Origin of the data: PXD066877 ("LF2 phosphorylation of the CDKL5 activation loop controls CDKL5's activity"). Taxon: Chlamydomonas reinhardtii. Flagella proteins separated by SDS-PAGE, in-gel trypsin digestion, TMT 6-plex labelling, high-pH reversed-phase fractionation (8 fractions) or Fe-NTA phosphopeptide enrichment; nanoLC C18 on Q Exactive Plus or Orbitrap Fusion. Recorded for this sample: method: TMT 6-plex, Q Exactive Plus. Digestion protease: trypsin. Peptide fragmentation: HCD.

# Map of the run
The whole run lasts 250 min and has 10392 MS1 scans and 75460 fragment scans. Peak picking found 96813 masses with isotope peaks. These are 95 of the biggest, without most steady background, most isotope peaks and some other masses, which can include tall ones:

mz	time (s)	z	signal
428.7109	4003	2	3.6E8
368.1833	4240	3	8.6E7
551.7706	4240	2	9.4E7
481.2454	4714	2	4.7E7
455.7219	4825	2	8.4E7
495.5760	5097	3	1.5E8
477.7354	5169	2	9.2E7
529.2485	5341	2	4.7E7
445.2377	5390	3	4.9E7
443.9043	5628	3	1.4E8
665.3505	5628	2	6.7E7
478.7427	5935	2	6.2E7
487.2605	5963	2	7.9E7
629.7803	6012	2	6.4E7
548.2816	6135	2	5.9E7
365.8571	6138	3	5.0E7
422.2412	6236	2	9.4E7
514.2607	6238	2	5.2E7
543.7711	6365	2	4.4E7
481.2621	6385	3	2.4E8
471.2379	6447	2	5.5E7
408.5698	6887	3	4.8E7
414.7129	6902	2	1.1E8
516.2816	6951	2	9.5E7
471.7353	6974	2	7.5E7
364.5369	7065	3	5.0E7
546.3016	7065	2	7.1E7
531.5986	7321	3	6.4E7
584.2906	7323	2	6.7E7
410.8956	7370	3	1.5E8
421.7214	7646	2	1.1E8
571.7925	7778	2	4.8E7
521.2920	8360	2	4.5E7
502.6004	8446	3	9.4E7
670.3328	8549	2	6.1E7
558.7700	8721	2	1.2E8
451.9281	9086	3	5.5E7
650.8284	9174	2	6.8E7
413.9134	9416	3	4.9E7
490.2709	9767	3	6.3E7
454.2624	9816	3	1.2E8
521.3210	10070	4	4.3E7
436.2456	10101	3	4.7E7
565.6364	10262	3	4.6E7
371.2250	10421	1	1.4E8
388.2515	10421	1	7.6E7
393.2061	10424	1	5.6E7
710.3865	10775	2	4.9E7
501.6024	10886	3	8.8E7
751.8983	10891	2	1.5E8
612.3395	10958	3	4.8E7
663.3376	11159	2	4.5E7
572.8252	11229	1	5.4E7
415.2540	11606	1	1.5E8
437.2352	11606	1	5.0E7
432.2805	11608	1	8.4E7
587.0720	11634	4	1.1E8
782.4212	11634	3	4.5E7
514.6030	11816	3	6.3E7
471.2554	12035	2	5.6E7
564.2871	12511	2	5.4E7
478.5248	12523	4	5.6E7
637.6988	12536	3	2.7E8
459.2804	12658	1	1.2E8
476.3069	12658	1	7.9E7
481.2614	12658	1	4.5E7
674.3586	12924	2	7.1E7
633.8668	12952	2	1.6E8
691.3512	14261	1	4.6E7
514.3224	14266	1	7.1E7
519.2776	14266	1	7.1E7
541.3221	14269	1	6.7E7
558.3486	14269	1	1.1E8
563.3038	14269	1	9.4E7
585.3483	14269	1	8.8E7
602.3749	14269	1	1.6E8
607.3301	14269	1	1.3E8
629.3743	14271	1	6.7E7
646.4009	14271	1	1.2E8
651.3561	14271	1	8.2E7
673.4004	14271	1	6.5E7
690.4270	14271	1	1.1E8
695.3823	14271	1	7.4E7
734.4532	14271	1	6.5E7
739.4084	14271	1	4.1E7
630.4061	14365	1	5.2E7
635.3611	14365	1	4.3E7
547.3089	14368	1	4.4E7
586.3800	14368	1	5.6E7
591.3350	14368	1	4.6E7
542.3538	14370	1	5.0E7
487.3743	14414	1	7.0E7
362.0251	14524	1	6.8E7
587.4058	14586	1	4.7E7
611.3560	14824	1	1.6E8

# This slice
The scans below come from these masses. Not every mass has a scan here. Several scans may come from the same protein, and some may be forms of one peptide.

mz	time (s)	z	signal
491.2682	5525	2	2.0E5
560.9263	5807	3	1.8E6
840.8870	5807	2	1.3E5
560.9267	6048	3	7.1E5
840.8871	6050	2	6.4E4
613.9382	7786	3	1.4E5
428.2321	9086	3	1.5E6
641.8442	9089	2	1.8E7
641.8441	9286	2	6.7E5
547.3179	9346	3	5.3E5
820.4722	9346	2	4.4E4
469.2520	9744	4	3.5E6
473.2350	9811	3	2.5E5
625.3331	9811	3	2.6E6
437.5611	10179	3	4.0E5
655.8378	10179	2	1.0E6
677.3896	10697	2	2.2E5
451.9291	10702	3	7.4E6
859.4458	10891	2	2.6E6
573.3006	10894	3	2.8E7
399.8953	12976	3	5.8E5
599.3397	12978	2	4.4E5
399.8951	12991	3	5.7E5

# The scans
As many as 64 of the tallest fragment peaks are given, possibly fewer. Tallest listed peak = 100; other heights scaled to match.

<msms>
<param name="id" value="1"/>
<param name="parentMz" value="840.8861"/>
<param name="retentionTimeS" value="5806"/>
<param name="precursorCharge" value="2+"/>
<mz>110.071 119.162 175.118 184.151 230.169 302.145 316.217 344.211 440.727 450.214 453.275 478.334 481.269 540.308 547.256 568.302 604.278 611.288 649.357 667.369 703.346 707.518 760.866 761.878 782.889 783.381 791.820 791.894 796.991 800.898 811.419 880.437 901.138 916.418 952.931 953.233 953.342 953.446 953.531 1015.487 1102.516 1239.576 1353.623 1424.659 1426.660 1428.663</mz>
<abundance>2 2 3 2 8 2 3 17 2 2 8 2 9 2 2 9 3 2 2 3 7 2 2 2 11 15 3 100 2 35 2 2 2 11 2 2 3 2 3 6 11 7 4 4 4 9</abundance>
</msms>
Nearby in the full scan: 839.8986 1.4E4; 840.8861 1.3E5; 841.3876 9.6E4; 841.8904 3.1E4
Marked peaks: 110.071 (imm H), 175.118 (y1), 230.169 (intact tag), 302.145 (y3-NH3), 316.217 (a1), 344.211 (b1), 453.275 (a2), 481.269 (b2), 540.308 (a3), 547.256 (y7), 568.302 (b3), 604.278 (y8), 649.357 (b4-H2O), 667.369 (b4), 703.346 (y9), 791.894 (precursor-H3PO4²⁺), 811.419 (b6), 880.437 (b7-H3PO4), 916.418 (y12-H3PO4), 1015.487 (y13-H3PO4), 1102.516 (y14-H3PO4), 1239.576 (y15-H3PO4)
Ranked matches:
- [TMT6plex]-NHSVSGS[Phospho]VGGGGGGSR	fairly confident
- [TMT6plex]-NHSVS[Phospho]GSVGGGGGGSR	doubtful
Positional isomers that this scan does not fully resolve.

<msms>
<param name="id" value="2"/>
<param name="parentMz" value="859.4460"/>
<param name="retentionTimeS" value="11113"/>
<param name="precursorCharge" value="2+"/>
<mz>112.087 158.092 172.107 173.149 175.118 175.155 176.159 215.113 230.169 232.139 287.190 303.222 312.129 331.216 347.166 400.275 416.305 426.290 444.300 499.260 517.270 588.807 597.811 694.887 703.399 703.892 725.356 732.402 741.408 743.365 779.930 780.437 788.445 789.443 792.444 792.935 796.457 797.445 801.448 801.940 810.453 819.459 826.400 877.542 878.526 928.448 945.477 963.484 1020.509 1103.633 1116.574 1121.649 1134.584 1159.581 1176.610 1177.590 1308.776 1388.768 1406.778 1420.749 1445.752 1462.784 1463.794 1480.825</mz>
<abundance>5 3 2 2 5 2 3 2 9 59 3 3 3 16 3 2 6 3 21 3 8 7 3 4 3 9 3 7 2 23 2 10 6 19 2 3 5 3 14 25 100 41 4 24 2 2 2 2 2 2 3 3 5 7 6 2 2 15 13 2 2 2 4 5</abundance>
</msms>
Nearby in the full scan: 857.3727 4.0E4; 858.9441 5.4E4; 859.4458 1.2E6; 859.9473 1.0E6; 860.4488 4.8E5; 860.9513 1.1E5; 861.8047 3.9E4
Marked peaks: 112.087 (imm R-NH3), 158.092 (y1-NH3), 175.118 (y1), 215.113 (y2-NH3), 230.169 (intact tag), 232.139 (y2), 303.222 (a1), 331.216 (b1), 347.166 (y3), 416.305 (a2), 426.290 (b2-H2O), 444.300 (b2), 499.260 (y5-H2O), 517.270 (y5), 588.807 (y11-H3PO4²⁺), 694.887 (b11-H3PO4²⁺), 725.356 (y7-H2O), 743.365 (y7), 810.453 (precursor-H3PO4²⁺), 826.400 (y8-H3PO4), 877.542 (b6-H3PO4), 1103.633 (b8-H3PO4), 1176.610 (y11-H3PO4), 1388.768 (b11-H3PO4)
Ranked matches:
- [TMT6plex]-TLPPRT[Phospho]PEAVDGR	confident

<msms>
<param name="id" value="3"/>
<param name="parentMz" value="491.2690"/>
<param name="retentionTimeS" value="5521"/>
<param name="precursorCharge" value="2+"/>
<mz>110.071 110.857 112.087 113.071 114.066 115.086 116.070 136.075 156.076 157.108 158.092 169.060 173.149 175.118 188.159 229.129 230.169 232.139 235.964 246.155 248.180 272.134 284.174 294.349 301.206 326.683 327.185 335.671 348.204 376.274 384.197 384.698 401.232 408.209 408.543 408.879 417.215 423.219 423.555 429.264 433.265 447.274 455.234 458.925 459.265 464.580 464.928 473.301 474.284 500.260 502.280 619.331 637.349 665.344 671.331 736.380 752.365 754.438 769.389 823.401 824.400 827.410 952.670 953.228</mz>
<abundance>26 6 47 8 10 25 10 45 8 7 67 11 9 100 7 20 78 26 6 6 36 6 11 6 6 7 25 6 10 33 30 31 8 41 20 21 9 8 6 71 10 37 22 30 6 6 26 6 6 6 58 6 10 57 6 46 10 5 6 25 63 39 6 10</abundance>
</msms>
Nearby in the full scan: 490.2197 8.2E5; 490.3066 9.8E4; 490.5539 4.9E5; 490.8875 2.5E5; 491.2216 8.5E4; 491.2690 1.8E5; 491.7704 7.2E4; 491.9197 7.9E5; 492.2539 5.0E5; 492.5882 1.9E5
Marked peaks: 112.087 (imm R-NH3), 136.075 (imm Y), 157.108 (y1-H2O), 158.092 (y1-NH3), 175.118 (y1), 229.129 (y2-NH3), 230.169 (intact tag), 246.155 (y2), 401.232 (b2), 474.284 (a3), 502.280 (b3), 637.349 (a4), 665.344 (b4), 736.380 (b5)
Ranked matches:
- [TMT6plex]-GNTYAAR	fairly confident

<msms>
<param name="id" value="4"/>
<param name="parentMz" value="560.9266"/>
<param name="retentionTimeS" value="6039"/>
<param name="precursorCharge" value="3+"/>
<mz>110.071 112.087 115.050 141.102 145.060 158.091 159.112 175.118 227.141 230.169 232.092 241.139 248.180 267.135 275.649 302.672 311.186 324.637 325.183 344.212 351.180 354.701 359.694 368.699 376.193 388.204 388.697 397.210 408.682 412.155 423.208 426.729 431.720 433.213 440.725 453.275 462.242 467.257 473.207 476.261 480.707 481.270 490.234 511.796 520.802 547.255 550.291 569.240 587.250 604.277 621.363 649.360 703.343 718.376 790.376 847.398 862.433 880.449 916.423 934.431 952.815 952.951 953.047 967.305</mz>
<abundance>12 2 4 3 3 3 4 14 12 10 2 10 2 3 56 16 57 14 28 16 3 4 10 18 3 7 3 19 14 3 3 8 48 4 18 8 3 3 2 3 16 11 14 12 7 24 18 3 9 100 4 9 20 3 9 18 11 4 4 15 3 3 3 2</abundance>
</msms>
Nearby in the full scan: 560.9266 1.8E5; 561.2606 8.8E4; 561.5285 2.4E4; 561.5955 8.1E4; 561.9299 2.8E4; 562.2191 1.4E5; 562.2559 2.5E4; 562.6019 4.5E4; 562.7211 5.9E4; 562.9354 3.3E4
The same neutral mass as scan 1, in a different charge state, but 4 min later. A modification may sit on another residue here, which would move the fragments between the two sites. Recurring here: that scan's b1, b2, y1, y7, y8 and y9.
Marked peaks: 110.071 (imm H), 112.087 (imm R-NH3), 115.050 (GG internal), 145.060 (SG internal), 158.091 (y1-NH3), 175.118 (y1), 230.169 (intact tag), 232.092 (SGS internal), 241.139 (b2²⁺), 275.649 (b3-H3PO4²⁺), 324.637 (b3²⁺), 325.183 (b4-H3PO4²⁺), 344.212 (b1), 368.699 (b5-H3PO4²⁺), 376.193 (y4), 397.210 (b6-H3PO4²⁺), 408.682 (b5-H2O²⁺), 433.213 (y5), 440.725 (b7-H3PO4²⁺), 453.275 (a2), 473.207 (y6-NH3), 480.707 (b7-H2O²⁺), 481.270 (b2), 490.234 (y6), 547.255 (y7), 550.291 (b3-H3PO4), 587.250 (y8-NH3), 604.277 (y8), 649.360 (b4-H3PO4), 703.343 (y9), 790.376 (y10), 847.398 (y11), 880.449 (b7-H3PO4), 916.423 (y12-H2O), 934.431 (y12)
Ranked matches:
- [TMT6plex]-NHS[Phospho]VSGSVGGGGGGSR	confident

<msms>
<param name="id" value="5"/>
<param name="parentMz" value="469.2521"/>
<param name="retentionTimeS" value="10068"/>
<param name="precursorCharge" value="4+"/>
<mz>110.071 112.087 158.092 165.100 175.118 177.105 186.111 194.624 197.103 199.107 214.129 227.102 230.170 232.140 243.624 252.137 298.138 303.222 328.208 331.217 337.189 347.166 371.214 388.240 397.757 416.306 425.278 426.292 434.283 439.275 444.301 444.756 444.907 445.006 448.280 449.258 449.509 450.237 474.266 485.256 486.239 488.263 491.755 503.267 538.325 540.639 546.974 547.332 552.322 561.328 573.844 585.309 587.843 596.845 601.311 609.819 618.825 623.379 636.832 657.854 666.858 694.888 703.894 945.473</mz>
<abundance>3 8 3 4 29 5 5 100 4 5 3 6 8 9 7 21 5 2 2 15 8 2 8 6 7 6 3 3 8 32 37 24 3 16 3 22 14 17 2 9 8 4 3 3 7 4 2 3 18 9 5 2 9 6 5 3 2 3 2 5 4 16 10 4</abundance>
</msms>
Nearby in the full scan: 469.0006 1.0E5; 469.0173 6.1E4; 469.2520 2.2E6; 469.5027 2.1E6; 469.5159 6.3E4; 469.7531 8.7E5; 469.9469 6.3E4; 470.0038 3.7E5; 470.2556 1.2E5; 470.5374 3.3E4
Relative to scan 2, the neutral mass is about 156.10 Da heavier. Recurring here: that scan's b1, b2 and y1. Shifted by that mass: scan 2's y2 to 388.240 (y3 here), y3 to 503.267 (y4 here).
Marked peaks: 112.087 (imm R-NH3), 158.092 (y1-NH3), 175.118 (y1), 186.111 (y3-NH3²⁺), 194.624 (y3²⁺), 199.107 (PE-CO internal), 214.129 (GR internal), 227.102 (PE internal), 230.170 (intact tag), 243.624 (y4-NH3²⁺), 252.137 (y4²⁺), 298.138 (PEA internal), 303.222 (a1), 331.217 (b1), 337.189 (y6²⁺), 371.214 (y3-NH3), 388.240 (y3), 397.757 (b5²⁺), 416.306 (a2), 426.292 (b2-H2O), 439.275 (b6-H3PO4²⁺), 444.301 (b2), 444.756 (precursor-H3PO4⁴⁺), 445.006 (precursor-H3PO4⁴⁺ isotope), 450.237 (y8²⁺), 485.256 (y4-H2O), 486.239 (y4-NH3), 488.263 (b6²⁺), 491.755 (y9-H3PO4²⁺), 503.267 (y4), 552.322 (b8-H3PO4²⁺), 585.309 (y5-NH3), 587.843 (b9-H3PO4²⁺), 601.311 (b8²⁺), 636.832 (b9²⁺), 666.858 (y12-H3PO4²⁺), 694.888 (b11-H3PO4²⁺)
Ranked matches:
- [TMT6plex]-TLPPRT[Phospho]PEAVDGRR	confident

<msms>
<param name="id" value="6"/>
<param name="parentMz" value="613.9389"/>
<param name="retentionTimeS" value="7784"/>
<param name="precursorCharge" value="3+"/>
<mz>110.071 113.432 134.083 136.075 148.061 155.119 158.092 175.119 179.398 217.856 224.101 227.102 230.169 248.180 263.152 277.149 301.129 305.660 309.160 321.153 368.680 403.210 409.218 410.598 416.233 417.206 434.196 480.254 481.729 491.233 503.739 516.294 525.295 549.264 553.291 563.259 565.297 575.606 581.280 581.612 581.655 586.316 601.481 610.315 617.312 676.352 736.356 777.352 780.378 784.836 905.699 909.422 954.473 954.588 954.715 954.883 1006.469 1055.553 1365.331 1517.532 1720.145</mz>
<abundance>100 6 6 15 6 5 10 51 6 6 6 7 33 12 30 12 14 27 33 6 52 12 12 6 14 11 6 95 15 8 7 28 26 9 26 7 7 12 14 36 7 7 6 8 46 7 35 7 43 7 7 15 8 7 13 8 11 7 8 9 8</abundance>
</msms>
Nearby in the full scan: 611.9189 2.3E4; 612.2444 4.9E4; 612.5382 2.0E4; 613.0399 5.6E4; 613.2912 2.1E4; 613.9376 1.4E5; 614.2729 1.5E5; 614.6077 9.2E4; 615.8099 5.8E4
Marked peaks: 110.071 (imm H), 136.075 (imm Y), 158.092 (y1-NH3), 175.119 (y1), 227.102 (PE internal), 230.169 (intact tag), 277.149 (b3²⁺), 301.129 (YH internal), 305.660 (b4²⁺), 309.160 (y5²⁺), 321.153 (y2-NH3), 368.680 (b6-H3PO4²⁺), 409.218 (y3), 416.233 (b2), 417.206 (b7-H3PO4²⁺), 480.254 (y4), 481.729 (b8-H3PO4²⁺), 503.739 (y8²⁺), 525.295 (a3), 553.291 (b3), 563.259 (b9-H3PO4²⁺), 581.280 (precursor-H3PO4³⁺), 610.315 (b4), 617.312 (y5), 736.356 (b6-H3PO4), 780.378 (y6), 909.422 (y7), 1006.469 (y8)
Ranked matches:
- [TMT6plex]-EGHGGS[Phospho]PEYHAAYR	confident

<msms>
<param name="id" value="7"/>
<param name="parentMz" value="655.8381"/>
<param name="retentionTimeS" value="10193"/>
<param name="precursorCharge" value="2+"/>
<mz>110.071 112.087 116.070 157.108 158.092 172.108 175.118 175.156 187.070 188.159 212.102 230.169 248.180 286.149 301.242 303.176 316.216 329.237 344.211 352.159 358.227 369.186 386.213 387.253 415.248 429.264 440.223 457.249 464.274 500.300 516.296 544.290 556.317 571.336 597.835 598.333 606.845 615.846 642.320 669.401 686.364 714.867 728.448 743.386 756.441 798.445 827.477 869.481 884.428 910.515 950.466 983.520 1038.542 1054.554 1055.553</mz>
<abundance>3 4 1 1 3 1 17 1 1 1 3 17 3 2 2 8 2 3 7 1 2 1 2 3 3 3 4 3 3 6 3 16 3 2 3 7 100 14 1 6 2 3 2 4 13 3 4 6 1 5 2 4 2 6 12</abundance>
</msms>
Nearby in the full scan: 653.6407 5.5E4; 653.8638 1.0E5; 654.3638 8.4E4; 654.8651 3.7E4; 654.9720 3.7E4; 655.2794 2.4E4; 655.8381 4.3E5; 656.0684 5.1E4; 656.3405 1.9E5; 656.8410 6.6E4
Marked peaks: 112.087 (imm R-NH3), 157.108 (y1-H2O), 158.092 (y1-NH3), 175.118 (y1), 230.169 (intact tag), 286.149 (y2-NH3), 303.176 (y2), 316.216 (a1), 344.211 (b1), 386.213 (y3-H3PO4), 387.253 (a2), 415.248 (b2), 457.249 (y4-H3PO4), 516.296 (a3), 544.290 (b3), 556.317 (y5-H3PO4), 606.845 (precursor-H3PO4²⁺), 669.401 (y6-H3PO4), 728.448 (a5), 756.441 (b5), 798.445 (y7-H3PO4), 827.477 (b6), 869.481 (y8-H3PO4), 910.515 (b7-H3PO4)
Ranked matches:
- [TMT6plex]-NAELVAT[Phospho]QR	confident

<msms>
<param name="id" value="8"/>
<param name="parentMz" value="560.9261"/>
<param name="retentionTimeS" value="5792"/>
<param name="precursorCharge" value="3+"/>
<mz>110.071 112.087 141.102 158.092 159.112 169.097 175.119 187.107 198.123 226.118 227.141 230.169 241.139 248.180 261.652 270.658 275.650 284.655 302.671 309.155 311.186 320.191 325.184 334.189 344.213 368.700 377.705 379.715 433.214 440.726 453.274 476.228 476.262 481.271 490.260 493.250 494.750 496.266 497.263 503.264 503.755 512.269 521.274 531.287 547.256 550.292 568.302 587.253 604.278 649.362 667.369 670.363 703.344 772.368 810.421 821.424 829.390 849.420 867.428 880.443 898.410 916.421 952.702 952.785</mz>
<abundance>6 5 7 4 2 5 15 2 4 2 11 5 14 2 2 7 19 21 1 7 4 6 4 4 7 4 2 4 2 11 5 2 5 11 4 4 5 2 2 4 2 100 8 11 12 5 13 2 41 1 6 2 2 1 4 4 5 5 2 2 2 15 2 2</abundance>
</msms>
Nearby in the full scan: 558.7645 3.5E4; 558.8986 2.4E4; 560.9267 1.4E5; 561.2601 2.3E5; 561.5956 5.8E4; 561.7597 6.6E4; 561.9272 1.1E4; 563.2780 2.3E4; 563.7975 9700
The same neutral mass as scan 1, in a different charge state and at about the same time. Recurring here: scan 1's b1, b2, b3, b4, y1, y7, y8 and y9.
Marked peaks: 110.071 (imm H), 112.087 (imm R-NH3), 158.092 (y1-NH3), 159.112 (SV-CO internal), 169.097 (SV-H2O internal), 175.119 (y1), 187.107 (SV internal), 230.169 (intact tag), 241.139 (b2²⁺), 275.650 (b3-H2O²⁺), 284.655 (b3²⁺), 325.184 (b4-H2O²⁺), 334.189 (b4²⁺), 344.213 (b1), 368.700 (b5-H2O²⁺), 377.705 (b5²⁺), 433.214 (y5), 440.726 (b7-H3PO4²⁺), 453.274 (a2), 481.271 (b2), 490.260 (b8-H3PO4²⁺), 547.256 (y7), 550.292 (b3-H2O), 568.302 (b3), 587.253 (y8-NH3), 604.278 (y8), 649.362 (b4-H2O), 667.369 (b4), 703.344 (y9), 772.368 (y10-H3PO4), 829.390 (y11-H3PO4), 880.443 (b7-H3PO4), 916.421 (y12-H3PO4)
Ranked matches:
- [TMT6plex]-NHSVSGS[Phospho]VGGGGGGSR	fairly confident
- [TMT6plex]-NHSVS[Phospho]GSVGGGGGGSR	doubtful
Positional isomers that this scan does not fully resolve.

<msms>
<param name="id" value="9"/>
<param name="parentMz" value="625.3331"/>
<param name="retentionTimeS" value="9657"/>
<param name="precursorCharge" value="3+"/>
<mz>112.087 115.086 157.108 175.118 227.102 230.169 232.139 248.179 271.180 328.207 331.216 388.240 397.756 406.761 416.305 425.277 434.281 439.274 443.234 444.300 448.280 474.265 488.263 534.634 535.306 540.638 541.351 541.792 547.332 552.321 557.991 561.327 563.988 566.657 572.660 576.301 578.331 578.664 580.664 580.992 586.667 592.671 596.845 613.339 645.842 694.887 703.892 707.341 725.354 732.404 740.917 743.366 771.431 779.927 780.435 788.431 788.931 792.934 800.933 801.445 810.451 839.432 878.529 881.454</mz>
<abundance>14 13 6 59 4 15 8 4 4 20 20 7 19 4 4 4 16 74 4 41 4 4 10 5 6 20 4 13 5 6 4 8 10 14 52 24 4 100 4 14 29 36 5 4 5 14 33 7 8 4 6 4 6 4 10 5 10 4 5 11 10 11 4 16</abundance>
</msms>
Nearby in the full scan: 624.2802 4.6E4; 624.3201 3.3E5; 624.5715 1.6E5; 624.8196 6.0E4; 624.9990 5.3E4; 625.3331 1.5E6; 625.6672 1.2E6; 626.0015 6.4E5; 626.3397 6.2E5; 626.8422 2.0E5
The same neutral mass as scan 5, in a different charge state, but 7 min earlier. The peaks in common include that scan's b1, b2, b5²⁺, b6²⁺, y1 and y3.
Marked peaks: 112.087 (imm R-NH3), 157.108 (y1-H2O), 175.118 (y1), 230.169 (intact tag), 331.216 (b1), 388.240 (y3), 397.756 (b5²⁺), 416.305 (a2), 439.274 (b6-H3PO4²⁺), 444.300 (b2), 488.263 (b6²⁺), 541.351 (b3), 552.321 (b8-H3PO4²⁺), 592.671 (precursor-H3PO4³⁺), 694.887 (b11-H3PO4²⁺), 801.445 (b13-H3PO4²⁺), 881.454 (y8-H2O)
Ranked matches:
- [TMT6plex]-TLPPRT[Phospho]PEAVDGRR	fairly confident
- [TMT6plex]-TLPPRT[Phospho]PEAVDRGR	doubtful
Two adjacent residues could be the other way round.

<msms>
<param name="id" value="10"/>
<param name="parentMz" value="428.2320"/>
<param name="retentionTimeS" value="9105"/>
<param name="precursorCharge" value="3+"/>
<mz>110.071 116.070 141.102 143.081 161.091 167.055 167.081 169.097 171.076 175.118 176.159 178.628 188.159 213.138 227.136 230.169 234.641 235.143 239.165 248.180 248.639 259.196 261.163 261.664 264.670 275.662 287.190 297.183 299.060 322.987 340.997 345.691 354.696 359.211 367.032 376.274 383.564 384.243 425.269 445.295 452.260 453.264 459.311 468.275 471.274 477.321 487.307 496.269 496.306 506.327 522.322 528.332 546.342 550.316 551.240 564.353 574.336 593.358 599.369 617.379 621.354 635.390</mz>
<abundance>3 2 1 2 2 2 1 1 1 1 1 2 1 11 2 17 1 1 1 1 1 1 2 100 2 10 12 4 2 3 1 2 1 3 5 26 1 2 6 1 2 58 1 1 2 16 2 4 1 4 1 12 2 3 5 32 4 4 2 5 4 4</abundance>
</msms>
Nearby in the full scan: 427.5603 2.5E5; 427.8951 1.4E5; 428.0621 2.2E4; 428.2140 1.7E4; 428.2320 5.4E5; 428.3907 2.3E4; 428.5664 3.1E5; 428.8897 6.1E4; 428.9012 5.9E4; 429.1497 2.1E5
Marked peaks: 141.102 (PA-CO internal), 169.097 (PA internal), 230.169 (intact tag), 239.165 (y2²⁺), 259.196 (a1), 287.190 (b1), 376.274 (y1), 384.243 (b2), 453.264 (b3-H3PO4), 459.311 (y2-H2O), 477.321 (y2), 546.342 (y3-H2O), 550.316 (b4-H3PO4), 551.240 (b3), 564.353 (y3), 617.379 (y4-H2O), 621.354 (b5-H3PO4), 635.390 (y4)
Ranked matches:
- [TMT6plex]-GPS[Phospho]PASTK[TMT6plex]	confident

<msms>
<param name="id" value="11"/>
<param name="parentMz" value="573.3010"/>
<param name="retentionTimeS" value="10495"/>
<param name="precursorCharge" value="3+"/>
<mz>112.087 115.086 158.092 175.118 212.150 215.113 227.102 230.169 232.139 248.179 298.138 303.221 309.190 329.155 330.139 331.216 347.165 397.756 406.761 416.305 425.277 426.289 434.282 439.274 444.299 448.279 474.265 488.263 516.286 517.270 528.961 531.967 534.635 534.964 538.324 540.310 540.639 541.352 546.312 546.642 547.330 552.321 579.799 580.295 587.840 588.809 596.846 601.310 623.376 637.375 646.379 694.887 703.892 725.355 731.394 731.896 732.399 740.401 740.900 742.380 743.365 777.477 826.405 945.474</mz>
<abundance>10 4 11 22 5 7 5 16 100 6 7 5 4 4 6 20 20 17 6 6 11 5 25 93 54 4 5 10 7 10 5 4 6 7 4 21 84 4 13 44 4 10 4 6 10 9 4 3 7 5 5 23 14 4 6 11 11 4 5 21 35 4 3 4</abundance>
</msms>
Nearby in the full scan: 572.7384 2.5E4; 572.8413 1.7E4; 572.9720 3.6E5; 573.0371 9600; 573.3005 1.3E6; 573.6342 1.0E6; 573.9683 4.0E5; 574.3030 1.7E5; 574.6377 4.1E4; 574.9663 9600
Same neutral mass as scan 2, in a different charge state, but 10 min earlier. Shared peaks include that scan's b1, b2, y1, y2, y3, y5 and y7.
Marked peaks: 112.087 (imm R-NH3), 158.092 (y1-NH3), 175.118 (y1), 215.113 (y2-NH3), 227.102 (PE internal), 230.169 (intact tag), 232.139 (y2), 298.138 (PEA internal), 303.221 (a1), 329.155 (y3-H2O), 330.139 (y3-NH3), 331.216 (b1), 347.165 (y3), 397.756 (b5²⁺), 416.305 (a2), 426.289 (b2-H2O), 439.274 (b6-H3PO4²⁺), 444.299 (b2), 488.263 (b6²⁺), 517.270 (y5), 540.639 (precursor-H3PO4³⁺), 541.352 (b3), 552.321 (b8-H3PO4²⁺), 587.840 (b9-H3PO4²⁺), 588.809 (y11-H3PO4²⁺), 601.310 (b8²⁺), 637.375 (b10-H3PO4²⁺), 694.887 (b11-H3PO4²⁺), 725.355 (y7-H2O), 743.365 (y7), 777.477 (b5-NH3), 826.405 (y8-H3PO4)
Ranked matches:
- [TMT6plex]-TLPPRT[Phospho]PEAVDGR	confident

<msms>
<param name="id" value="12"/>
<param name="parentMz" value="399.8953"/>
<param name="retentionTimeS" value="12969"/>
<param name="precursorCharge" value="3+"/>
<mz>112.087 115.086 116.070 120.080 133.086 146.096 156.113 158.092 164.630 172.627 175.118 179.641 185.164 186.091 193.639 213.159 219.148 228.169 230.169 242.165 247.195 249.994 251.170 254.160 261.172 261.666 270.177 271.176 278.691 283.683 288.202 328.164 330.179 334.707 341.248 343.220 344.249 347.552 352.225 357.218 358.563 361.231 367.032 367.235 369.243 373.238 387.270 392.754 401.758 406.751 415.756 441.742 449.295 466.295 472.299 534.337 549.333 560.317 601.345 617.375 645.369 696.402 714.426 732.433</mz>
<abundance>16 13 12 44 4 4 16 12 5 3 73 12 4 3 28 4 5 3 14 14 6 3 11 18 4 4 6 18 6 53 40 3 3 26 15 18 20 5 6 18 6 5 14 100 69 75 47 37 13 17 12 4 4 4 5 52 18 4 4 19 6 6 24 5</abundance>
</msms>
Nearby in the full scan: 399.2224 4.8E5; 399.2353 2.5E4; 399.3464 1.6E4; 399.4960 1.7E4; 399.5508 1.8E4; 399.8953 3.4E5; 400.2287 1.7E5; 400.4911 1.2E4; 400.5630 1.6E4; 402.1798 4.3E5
Marked peaks: 112.087 (imm R-NH3), 120.080 (imm F), 158.092 (y1-NH3), 175.118 (y1), 185.164 (VL-CO internal), 193.639 (b1²⁺), 213.159 (VL internal), 230.169 (intact tag), 242.165 (b2²⁺), 271.176 (y2-NH3), 283.683 (b3-H3PO4²⁺), 288.202 (y2), 357.218 (b4-H3PO4²⁺), 367.235 (precursor-H3PO4³⁺), 387.270 (y3), 406.751 (b5-H3PO4²⁺), 466.295 (b2-NH3), 534.337 (y4), 617.375 (y5-H3PO4), 714.426 (y6-H3PO4)
Ranked matches:
- [TMT6plex]-RPT[Phospho]FVLR	confident

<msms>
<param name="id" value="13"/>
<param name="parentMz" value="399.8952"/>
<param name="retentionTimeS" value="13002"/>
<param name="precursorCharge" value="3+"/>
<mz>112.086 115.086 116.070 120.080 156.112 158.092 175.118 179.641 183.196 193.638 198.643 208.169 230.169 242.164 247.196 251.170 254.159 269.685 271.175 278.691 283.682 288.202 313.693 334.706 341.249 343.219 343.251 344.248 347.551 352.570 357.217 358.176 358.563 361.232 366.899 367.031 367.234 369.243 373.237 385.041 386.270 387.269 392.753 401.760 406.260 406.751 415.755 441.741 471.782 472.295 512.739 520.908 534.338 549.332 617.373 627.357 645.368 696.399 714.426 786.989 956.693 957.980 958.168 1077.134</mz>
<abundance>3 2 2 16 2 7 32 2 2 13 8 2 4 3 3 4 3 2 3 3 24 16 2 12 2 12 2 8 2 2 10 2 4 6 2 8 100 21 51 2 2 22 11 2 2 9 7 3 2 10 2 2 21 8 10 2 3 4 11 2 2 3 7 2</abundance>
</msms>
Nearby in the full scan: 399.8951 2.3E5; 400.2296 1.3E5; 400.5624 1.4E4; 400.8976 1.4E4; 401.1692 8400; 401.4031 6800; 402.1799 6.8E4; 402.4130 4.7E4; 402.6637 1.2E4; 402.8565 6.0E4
The same precursor as scan 12. Shared peaks include scan 12's b1²⁺, b2²⁺, y1, y2, y3 and y4.
Marked peaks: 112.086 (imm R-NH3), 120.080 (imm F), 158.092 (y1-NH3), 175.118 (y1), 193.638 (b1²⁺), 230.169 (intact tag), 242.164 (b2²⁺), 271.175 (y2-NH3), 283.682 (b3-H3PO4²⁺), 288.202 (y2), 357.217 (b4-H3PO4²⁺), 358.176 (y5²⁺), 367.234 (precursor-H3PO4³⁺), 386.270 (b1), 387.269 (y3), 406.751 (b5-H3PO4²⁺), 534.338 (y4), 617.373 (y5-H3PO4), 714.426 (y6-H3PO4)
Ranked matches:
- [TMT6plex]-RPT[Phospho]FVLR	confident

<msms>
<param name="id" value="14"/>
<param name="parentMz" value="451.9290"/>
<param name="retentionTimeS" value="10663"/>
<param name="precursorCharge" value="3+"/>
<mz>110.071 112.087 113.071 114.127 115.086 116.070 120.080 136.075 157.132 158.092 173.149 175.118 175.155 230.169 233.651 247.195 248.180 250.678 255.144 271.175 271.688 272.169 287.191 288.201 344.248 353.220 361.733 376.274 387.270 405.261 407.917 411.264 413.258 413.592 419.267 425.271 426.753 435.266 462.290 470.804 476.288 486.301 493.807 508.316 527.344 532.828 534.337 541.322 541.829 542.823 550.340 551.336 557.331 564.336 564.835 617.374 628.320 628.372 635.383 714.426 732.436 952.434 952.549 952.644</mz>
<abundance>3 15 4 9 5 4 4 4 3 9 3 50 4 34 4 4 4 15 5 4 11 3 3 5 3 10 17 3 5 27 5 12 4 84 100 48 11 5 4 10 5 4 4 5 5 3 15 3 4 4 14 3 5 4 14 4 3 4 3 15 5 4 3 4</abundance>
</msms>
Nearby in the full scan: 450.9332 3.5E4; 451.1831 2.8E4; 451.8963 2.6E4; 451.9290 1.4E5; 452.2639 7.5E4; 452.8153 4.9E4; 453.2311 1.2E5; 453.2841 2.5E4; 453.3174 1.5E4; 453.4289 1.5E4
Relative to scan 12, the neutral mass is about 156.10 Da heavier. The peaks in common include that scan's y1, y2, y3 and y4. Shifted by that mass, divided by the ion's charge: scan 12's b1²⁺ to 271.688 (b2²⁺ here).
Marked peaks: 112.087 (imm R-NH3), 120.080 (imm F), 158.092 (y1-NH3), 175.118 (y1), 230.169 (intact tag), 271.175 (y2-NH3), 271.688 (b2²⁺), 288.201 (y2), 361.733 (b4-H3PO4²⁺), 387.270 (y3), 419.267 (precursor-H3PO4³⁺), 435.266 (b5-H3PO4²⁺), 534.337 (y4), 617.374 (y5-H3PO4), 714.426 (y6-H3PO4)
Ranked matches:
- [TMT6plex]-RRPT[Phospho]FVLR	confident

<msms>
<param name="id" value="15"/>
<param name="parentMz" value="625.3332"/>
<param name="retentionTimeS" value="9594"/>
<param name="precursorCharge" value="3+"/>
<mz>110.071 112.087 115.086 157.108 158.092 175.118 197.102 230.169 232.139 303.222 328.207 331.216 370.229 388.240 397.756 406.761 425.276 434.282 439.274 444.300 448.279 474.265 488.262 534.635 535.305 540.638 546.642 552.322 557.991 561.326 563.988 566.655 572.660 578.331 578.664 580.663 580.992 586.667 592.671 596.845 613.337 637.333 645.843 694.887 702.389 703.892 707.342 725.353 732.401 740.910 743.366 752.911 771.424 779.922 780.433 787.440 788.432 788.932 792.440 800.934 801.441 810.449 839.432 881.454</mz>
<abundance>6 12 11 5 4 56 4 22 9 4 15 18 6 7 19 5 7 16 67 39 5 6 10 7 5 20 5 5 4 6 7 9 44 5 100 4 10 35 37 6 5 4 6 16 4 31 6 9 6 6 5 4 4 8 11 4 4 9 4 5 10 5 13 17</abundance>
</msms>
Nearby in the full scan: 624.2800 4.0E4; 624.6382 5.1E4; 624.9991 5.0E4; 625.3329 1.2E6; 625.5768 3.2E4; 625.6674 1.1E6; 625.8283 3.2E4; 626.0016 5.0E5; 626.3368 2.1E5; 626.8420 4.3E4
Same precursor as scan 9. Shared peaks include scan 9's b1, b2, b5²⁺, b6²⁺, y1 and y3.
Marked peaks: 112.087 (imm R-NH3), 157.108 (y1-H2O), 158.092 (y1-NH3), 175.118 (y1), 230.169 (intact tag), 303.222 (a1), 331.216 (b1), 370.229 (y3-H2O), 388.240 (y3), 397.756 (b5²⁺), 439.274 (b6-H3PO4²⁺), 444.300 (b2), 488.262 (b6²⁺), 552.322 (b8-H3PO4²⁺), 592.671 (precursor-H3PO4³⁺), 694.887 (b11-H3PO4²⁺), 801.441 (b13-H3PO4²⁺), 881.454 (y8-H2O)
Ranked matches:
- [TMT6plex]-TLPPRT[Phospho]PEAVDGRR	fairly confident
- [TMT6plex]-TLPPRT[Phospho]PEAVDRGR	doubtful
Two adjacent residues could be the other way round.

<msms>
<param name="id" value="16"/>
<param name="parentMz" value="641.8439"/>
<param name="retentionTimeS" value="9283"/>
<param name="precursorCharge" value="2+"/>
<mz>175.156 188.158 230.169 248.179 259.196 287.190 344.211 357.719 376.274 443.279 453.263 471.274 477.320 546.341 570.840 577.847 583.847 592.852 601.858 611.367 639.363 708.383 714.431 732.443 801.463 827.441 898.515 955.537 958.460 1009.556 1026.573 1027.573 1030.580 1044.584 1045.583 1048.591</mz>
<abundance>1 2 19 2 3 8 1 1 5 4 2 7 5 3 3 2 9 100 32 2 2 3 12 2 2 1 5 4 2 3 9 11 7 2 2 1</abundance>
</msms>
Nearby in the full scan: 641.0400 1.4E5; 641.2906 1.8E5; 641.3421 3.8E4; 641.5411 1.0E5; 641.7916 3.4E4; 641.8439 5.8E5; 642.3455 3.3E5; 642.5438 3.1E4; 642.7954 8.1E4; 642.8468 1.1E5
Same neutral mass as scan 10, in a different charge state, but 3 min later. A modification may sit on another residue here, which would move the fragments between the two sites. Shared peaks include scan 10's b1, y1 and y2.
Marked peaks: 230.169 (intact tag), 259.196 (a1), 287.190 (b1), 357.719 (y5-H3PO4²⁺), 376.274 (y1), 443.279 (a3), 453.263 (b3-H2O), 471.274 (b3), 477.320 (y2), 546.341 (y3-H3PO4), 592.852 (precursor-H3PO4²⁺), 611.367 (a5), 639.363 (b5), 708.383 (b6-H3PO4), 714.431 (y5-H3PO4), 801.463 (y6-H3PO4), 898.515 (y7-H3PO4)
Ranked matches:
- [TMT6plex]-GPSPAS[Phospho]TK[TMT6plex]	fairly confident

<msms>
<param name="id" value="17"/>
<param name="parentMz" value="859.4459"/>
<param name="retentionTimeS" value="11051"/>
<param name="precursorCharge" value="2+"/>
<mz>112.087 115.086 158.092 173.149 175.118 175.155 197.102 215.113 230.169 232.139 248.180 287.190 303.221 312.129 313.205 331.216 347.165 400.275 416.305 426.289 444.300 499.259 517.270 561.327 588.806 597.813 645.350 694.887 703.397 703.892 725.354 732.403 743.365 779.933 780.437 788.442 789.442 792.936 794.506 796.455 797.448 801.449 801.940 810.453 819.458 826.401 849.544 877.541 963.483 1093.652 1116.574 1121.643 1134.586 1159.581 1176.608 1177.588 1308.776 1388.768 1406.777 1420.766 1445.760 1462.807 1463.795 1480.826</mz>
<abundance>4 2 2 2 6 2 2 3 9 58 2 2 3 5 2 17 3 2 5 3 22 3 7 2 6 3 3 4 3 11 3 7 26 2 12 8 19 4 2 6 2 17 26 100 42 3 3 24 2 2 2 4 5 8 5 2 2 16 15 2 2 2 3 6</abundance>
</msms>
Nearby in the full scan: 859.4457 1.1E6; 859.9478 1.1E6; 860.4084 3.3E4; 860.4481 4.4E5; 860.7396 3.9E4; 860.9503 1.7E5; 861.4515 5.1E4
The same precursor as scan 2. Shared peaks include that scan's b1, b2, y1, y2, y3, y5 and y7.
Marked peaks: 112.087 (imm R-NH3), 158.092 (y1-NH3), 175.118 (y1), 215.113 (y2-NH3), 230.169 (intact tag), 232.139 (y2), 303.221 (a1), 331.216 (b1), 347.165 (y3), 416.305 (a2), 426.289 (b2-H2O), 444.300 (b2), 499.259 (y5-H2O), 517.270 (y5), 588.806 (y11-H3PO4²⁺), 645.350 (y12-H3PO4²⁺), 694.887 (b11-H3PO4²⁺), 725.354 (y7-H2O), 743.365 (y7), 794.506 (b5), 810.453 (precursor-H3PO4²⁺), 826.401 (y8-H3PO4), 877.541 (b6-H3PO4), 1176.608 (y11-H3PO4), 1388.768 (b11-H3PO4)
Ranked matches:
- [TMT6plex]-TLPPRT[Phospho]PEAVDGR	confident

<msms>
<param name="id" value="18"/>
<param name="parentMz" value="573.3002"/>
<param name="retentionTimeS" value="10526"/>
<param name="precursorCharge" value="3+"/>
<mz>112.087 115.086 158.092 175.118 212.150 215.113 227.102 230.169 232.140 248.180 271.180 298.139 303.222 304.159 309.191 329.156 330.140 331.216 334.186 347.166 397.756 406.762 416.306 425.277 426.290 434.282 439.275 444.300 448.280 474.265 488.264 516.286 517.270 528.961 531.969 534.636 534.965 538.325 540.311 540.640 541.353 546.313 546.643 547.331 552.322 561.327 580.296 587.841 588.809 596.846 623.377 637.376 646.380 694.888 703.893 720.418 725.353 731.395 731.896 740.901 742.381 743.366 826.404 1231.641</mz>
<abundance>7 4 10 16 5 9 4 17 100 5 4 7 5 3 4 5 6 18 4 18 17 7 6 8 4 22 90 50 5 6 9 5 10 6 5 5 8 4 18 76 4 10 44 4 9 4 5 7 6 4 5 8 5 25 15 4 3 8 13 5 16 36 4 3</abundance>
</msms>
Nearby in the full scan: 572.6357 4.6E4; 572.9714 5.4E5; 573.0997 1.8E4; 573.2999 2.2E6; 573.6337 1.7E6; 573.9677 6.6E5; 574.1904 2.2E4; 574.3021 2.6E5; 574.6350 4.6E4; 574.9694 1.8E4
The same neutral mass as scan 2, in a different charge state, but 10 min earlier. Recurring here: scan 2's b1, b2, y1, y2, y3, y5 and y7.
Marked peaks: 112.087 (imm R-NH3), 158.092 (y1-NH3), 175.118 (y1), 215.113 (y2-NH3), 227.102 (PE internal), 230.169 (intact tag), 232.140 (y2), 298.139 (PEA internal), 303.222 (a1), 329.156 (y3-H2O), 330.140 (y3-NH3), 331.216 (b1), 347.166 (y3), 397.756 (b5²⁺), 416.306 (a2), 426.290 (b2-H2O), 439.275 (b6-H3PO4²⁺), 444.300 (b2), 488.264 (b6²⁺), 517.270 (y5), 540.640 (precursor-H3PO4³⁺), 541.353 (b3), 552.322 (b8-H3PO4²⁺), 587.841 (b9-H3PO4²⁺), 588.809 (y11-H3PO4²⁺), 637.376 (b10-H3PO4²⁺), 694.888 (b11-H3PO4²⁺), 725.353 (y7-H2O), 743.366 (y7), 826.404 (y8-H3PO4)
Ranked matches:
- [TMT6plex]-TLPPRT[Phospho]PEAVDGR	confident

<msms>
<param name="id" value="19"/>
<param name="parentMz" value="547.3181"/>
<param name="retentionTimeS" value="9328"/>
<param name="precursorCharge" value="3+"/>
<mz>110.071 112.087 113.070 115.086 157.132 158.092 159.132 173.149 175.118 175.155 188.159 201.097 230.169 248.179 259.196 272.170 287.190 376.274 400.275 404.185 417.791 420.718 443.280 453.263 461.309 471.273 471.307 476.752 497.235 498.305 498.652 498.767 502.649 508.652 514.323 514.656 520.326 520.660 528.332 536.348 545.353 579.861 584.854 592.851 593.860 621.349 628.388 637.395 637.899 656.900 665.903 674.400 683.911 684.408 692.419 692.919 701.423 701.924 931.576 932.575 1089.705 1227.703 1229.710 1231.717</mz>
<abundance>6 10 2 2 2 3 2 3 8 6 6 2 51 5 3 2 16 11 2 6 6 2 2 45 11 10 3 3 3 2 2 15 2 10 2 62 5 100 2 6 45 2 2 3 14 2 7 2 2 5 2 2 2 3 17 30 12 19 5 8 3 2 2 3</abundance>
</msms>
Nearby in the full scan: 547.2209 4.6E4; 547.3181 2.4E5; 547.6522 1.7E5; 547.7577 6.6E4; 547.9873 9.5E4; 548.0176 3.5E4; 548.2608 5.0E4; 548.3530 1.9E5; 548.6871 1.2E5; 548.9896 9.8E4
Relative to scan 10, the neutral mass is about 357.26 Da heavier. Recurring here: scan 10's b1 and y1. Shifted by that mass, divided by the ion's charge: that scan's y2²⁺ to 417.791 (y3²⁺ here).
Marked peaks: 230.169 (intact tag), 259.196 (a1), 287.190 (b1), 376.274 (y1), 417.791 (y3²⁺), 453.263 (b3-H3PO4), 461.309 (y4²⁺), 514.656 (precursor-H3PO4³⁺), 536.348 (y6-H2O²⁺), 545.353 (y6²⁺), 579.861 (y7-H3PO4²⁺), 621.349 (b5-H3PO4), 628.388 (y8-H3PO4²⁺), 1089.705 (y6)
Ranked matches:
- [TMT6plex]-GPS[Phospho]PASTK[TMT6plex]K[TMT6plex]	confident

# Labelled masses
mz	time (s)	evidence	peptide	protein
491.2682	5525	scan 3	[TMT6plex]-GNTYAAR	RSP3
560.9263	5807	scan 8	[TMT6plex]-NHSVSGS[Phospho]VGGGGGGSR (site uncertain)	Uncharacterized protein (A0A2K3D9Z2)
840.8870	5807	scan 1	[TMT6plex]-NHSVSGS[Phospho]VGGGGGGSR (site uncertain)	Uncharacterized protein (A0A2K3D9Z2)
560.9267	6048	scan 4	[TMT6plex]-NHS[Phospho]VSGSVGGGGGGSR	Uncharacterized protein (A0A2K3D9Z2)
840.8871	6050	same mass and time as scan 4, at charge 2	[TMT6plex]-NHS[Phospho]VSGSVGGGGGGSR	Uncharacterized protein (A0A2K3D9Z2)
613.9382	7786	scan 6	[TMT6plex]-EGHGGS[Phospho]PEYHAAYR	Uncharacterized protein (A0A2K3D9Z2)
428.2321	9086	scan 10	[TMT6plex]-GPS[Phospho]PASTK[TMT6plex]	RSP3
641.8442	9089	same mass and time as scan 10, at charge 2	[TMT6plex]-GPS[Phospho]PASTK[TMT6plex]	RSP3
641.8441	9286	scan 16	[TMT6plex]-GPSPAS[Phospho]TK[TMT6plex]	RSP3
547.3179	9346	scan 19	[TMT6plex]-GPS[Phospho]PASTK[TMT6plex]K[TMT6plex]	RSP3
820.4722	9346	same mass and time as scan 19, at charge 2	[TMT6plex]-GPS[Phospho]PASTK[TMT6plex]K[TMT6plex]	RSP3
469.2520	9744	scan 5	[TMT6plex]-TLPPRT[Phospho]PEAVDGRR	RSP3
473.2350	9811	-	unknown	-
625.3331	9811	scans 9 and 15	[TMT6plex]-TLPPRT[Phospho]PEAVDGRR	RSP3
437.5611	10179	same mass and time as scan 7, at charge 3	[TMT6plex]-NAELVAT[Phospho]QR	RSP3
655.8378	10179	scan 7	[TMT6plex]-NAELVAT[Phospho]QR	RSP3
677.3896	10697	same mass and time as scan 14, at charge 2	[TMT6plex]-RRPT[Phospho]FVLR	RSP3
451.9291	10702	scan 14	[TMT6plex]-RRPT[Phospho]FVLR	RSP3
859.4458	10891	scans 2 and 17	[TMT6plex]-TLPPRT[Phospho]PEAVDGR	RSP3
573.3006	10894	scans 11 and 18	[TMT6plex]-TLPPRT[Phospho]PEAVDGR	RSP3
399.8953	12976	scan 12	[TMT6plex]-RPT[Phospho]FVLR	RSP3
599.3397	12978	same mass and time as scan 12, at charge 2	[TMT6plex]-RPT[Phospho]FVLR	RSP3
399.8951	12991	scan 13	[TMT6plex]-RPT[Phospho]FVLR	RSP3

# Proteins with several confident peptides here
- Scans 1, 4, 6 and 8: 2 peptides of Uncharacterized protein (CHLRE_10g432770v5, A0A2K3D9Z2). These scans cover residues 47-60 and 292-307 of its 573 residues.
- Scans 2, 3, 5, 7, 9, 10, 11, 12, 13, 14, 15, 16, 17, 18 and 19: 8 peptides of Flagellar radial spoke protein 3 (RSP3, P12759). These scans cover residues 50-56, 69-77, 82-95, 198-206 and 353-360 of its 516 residues.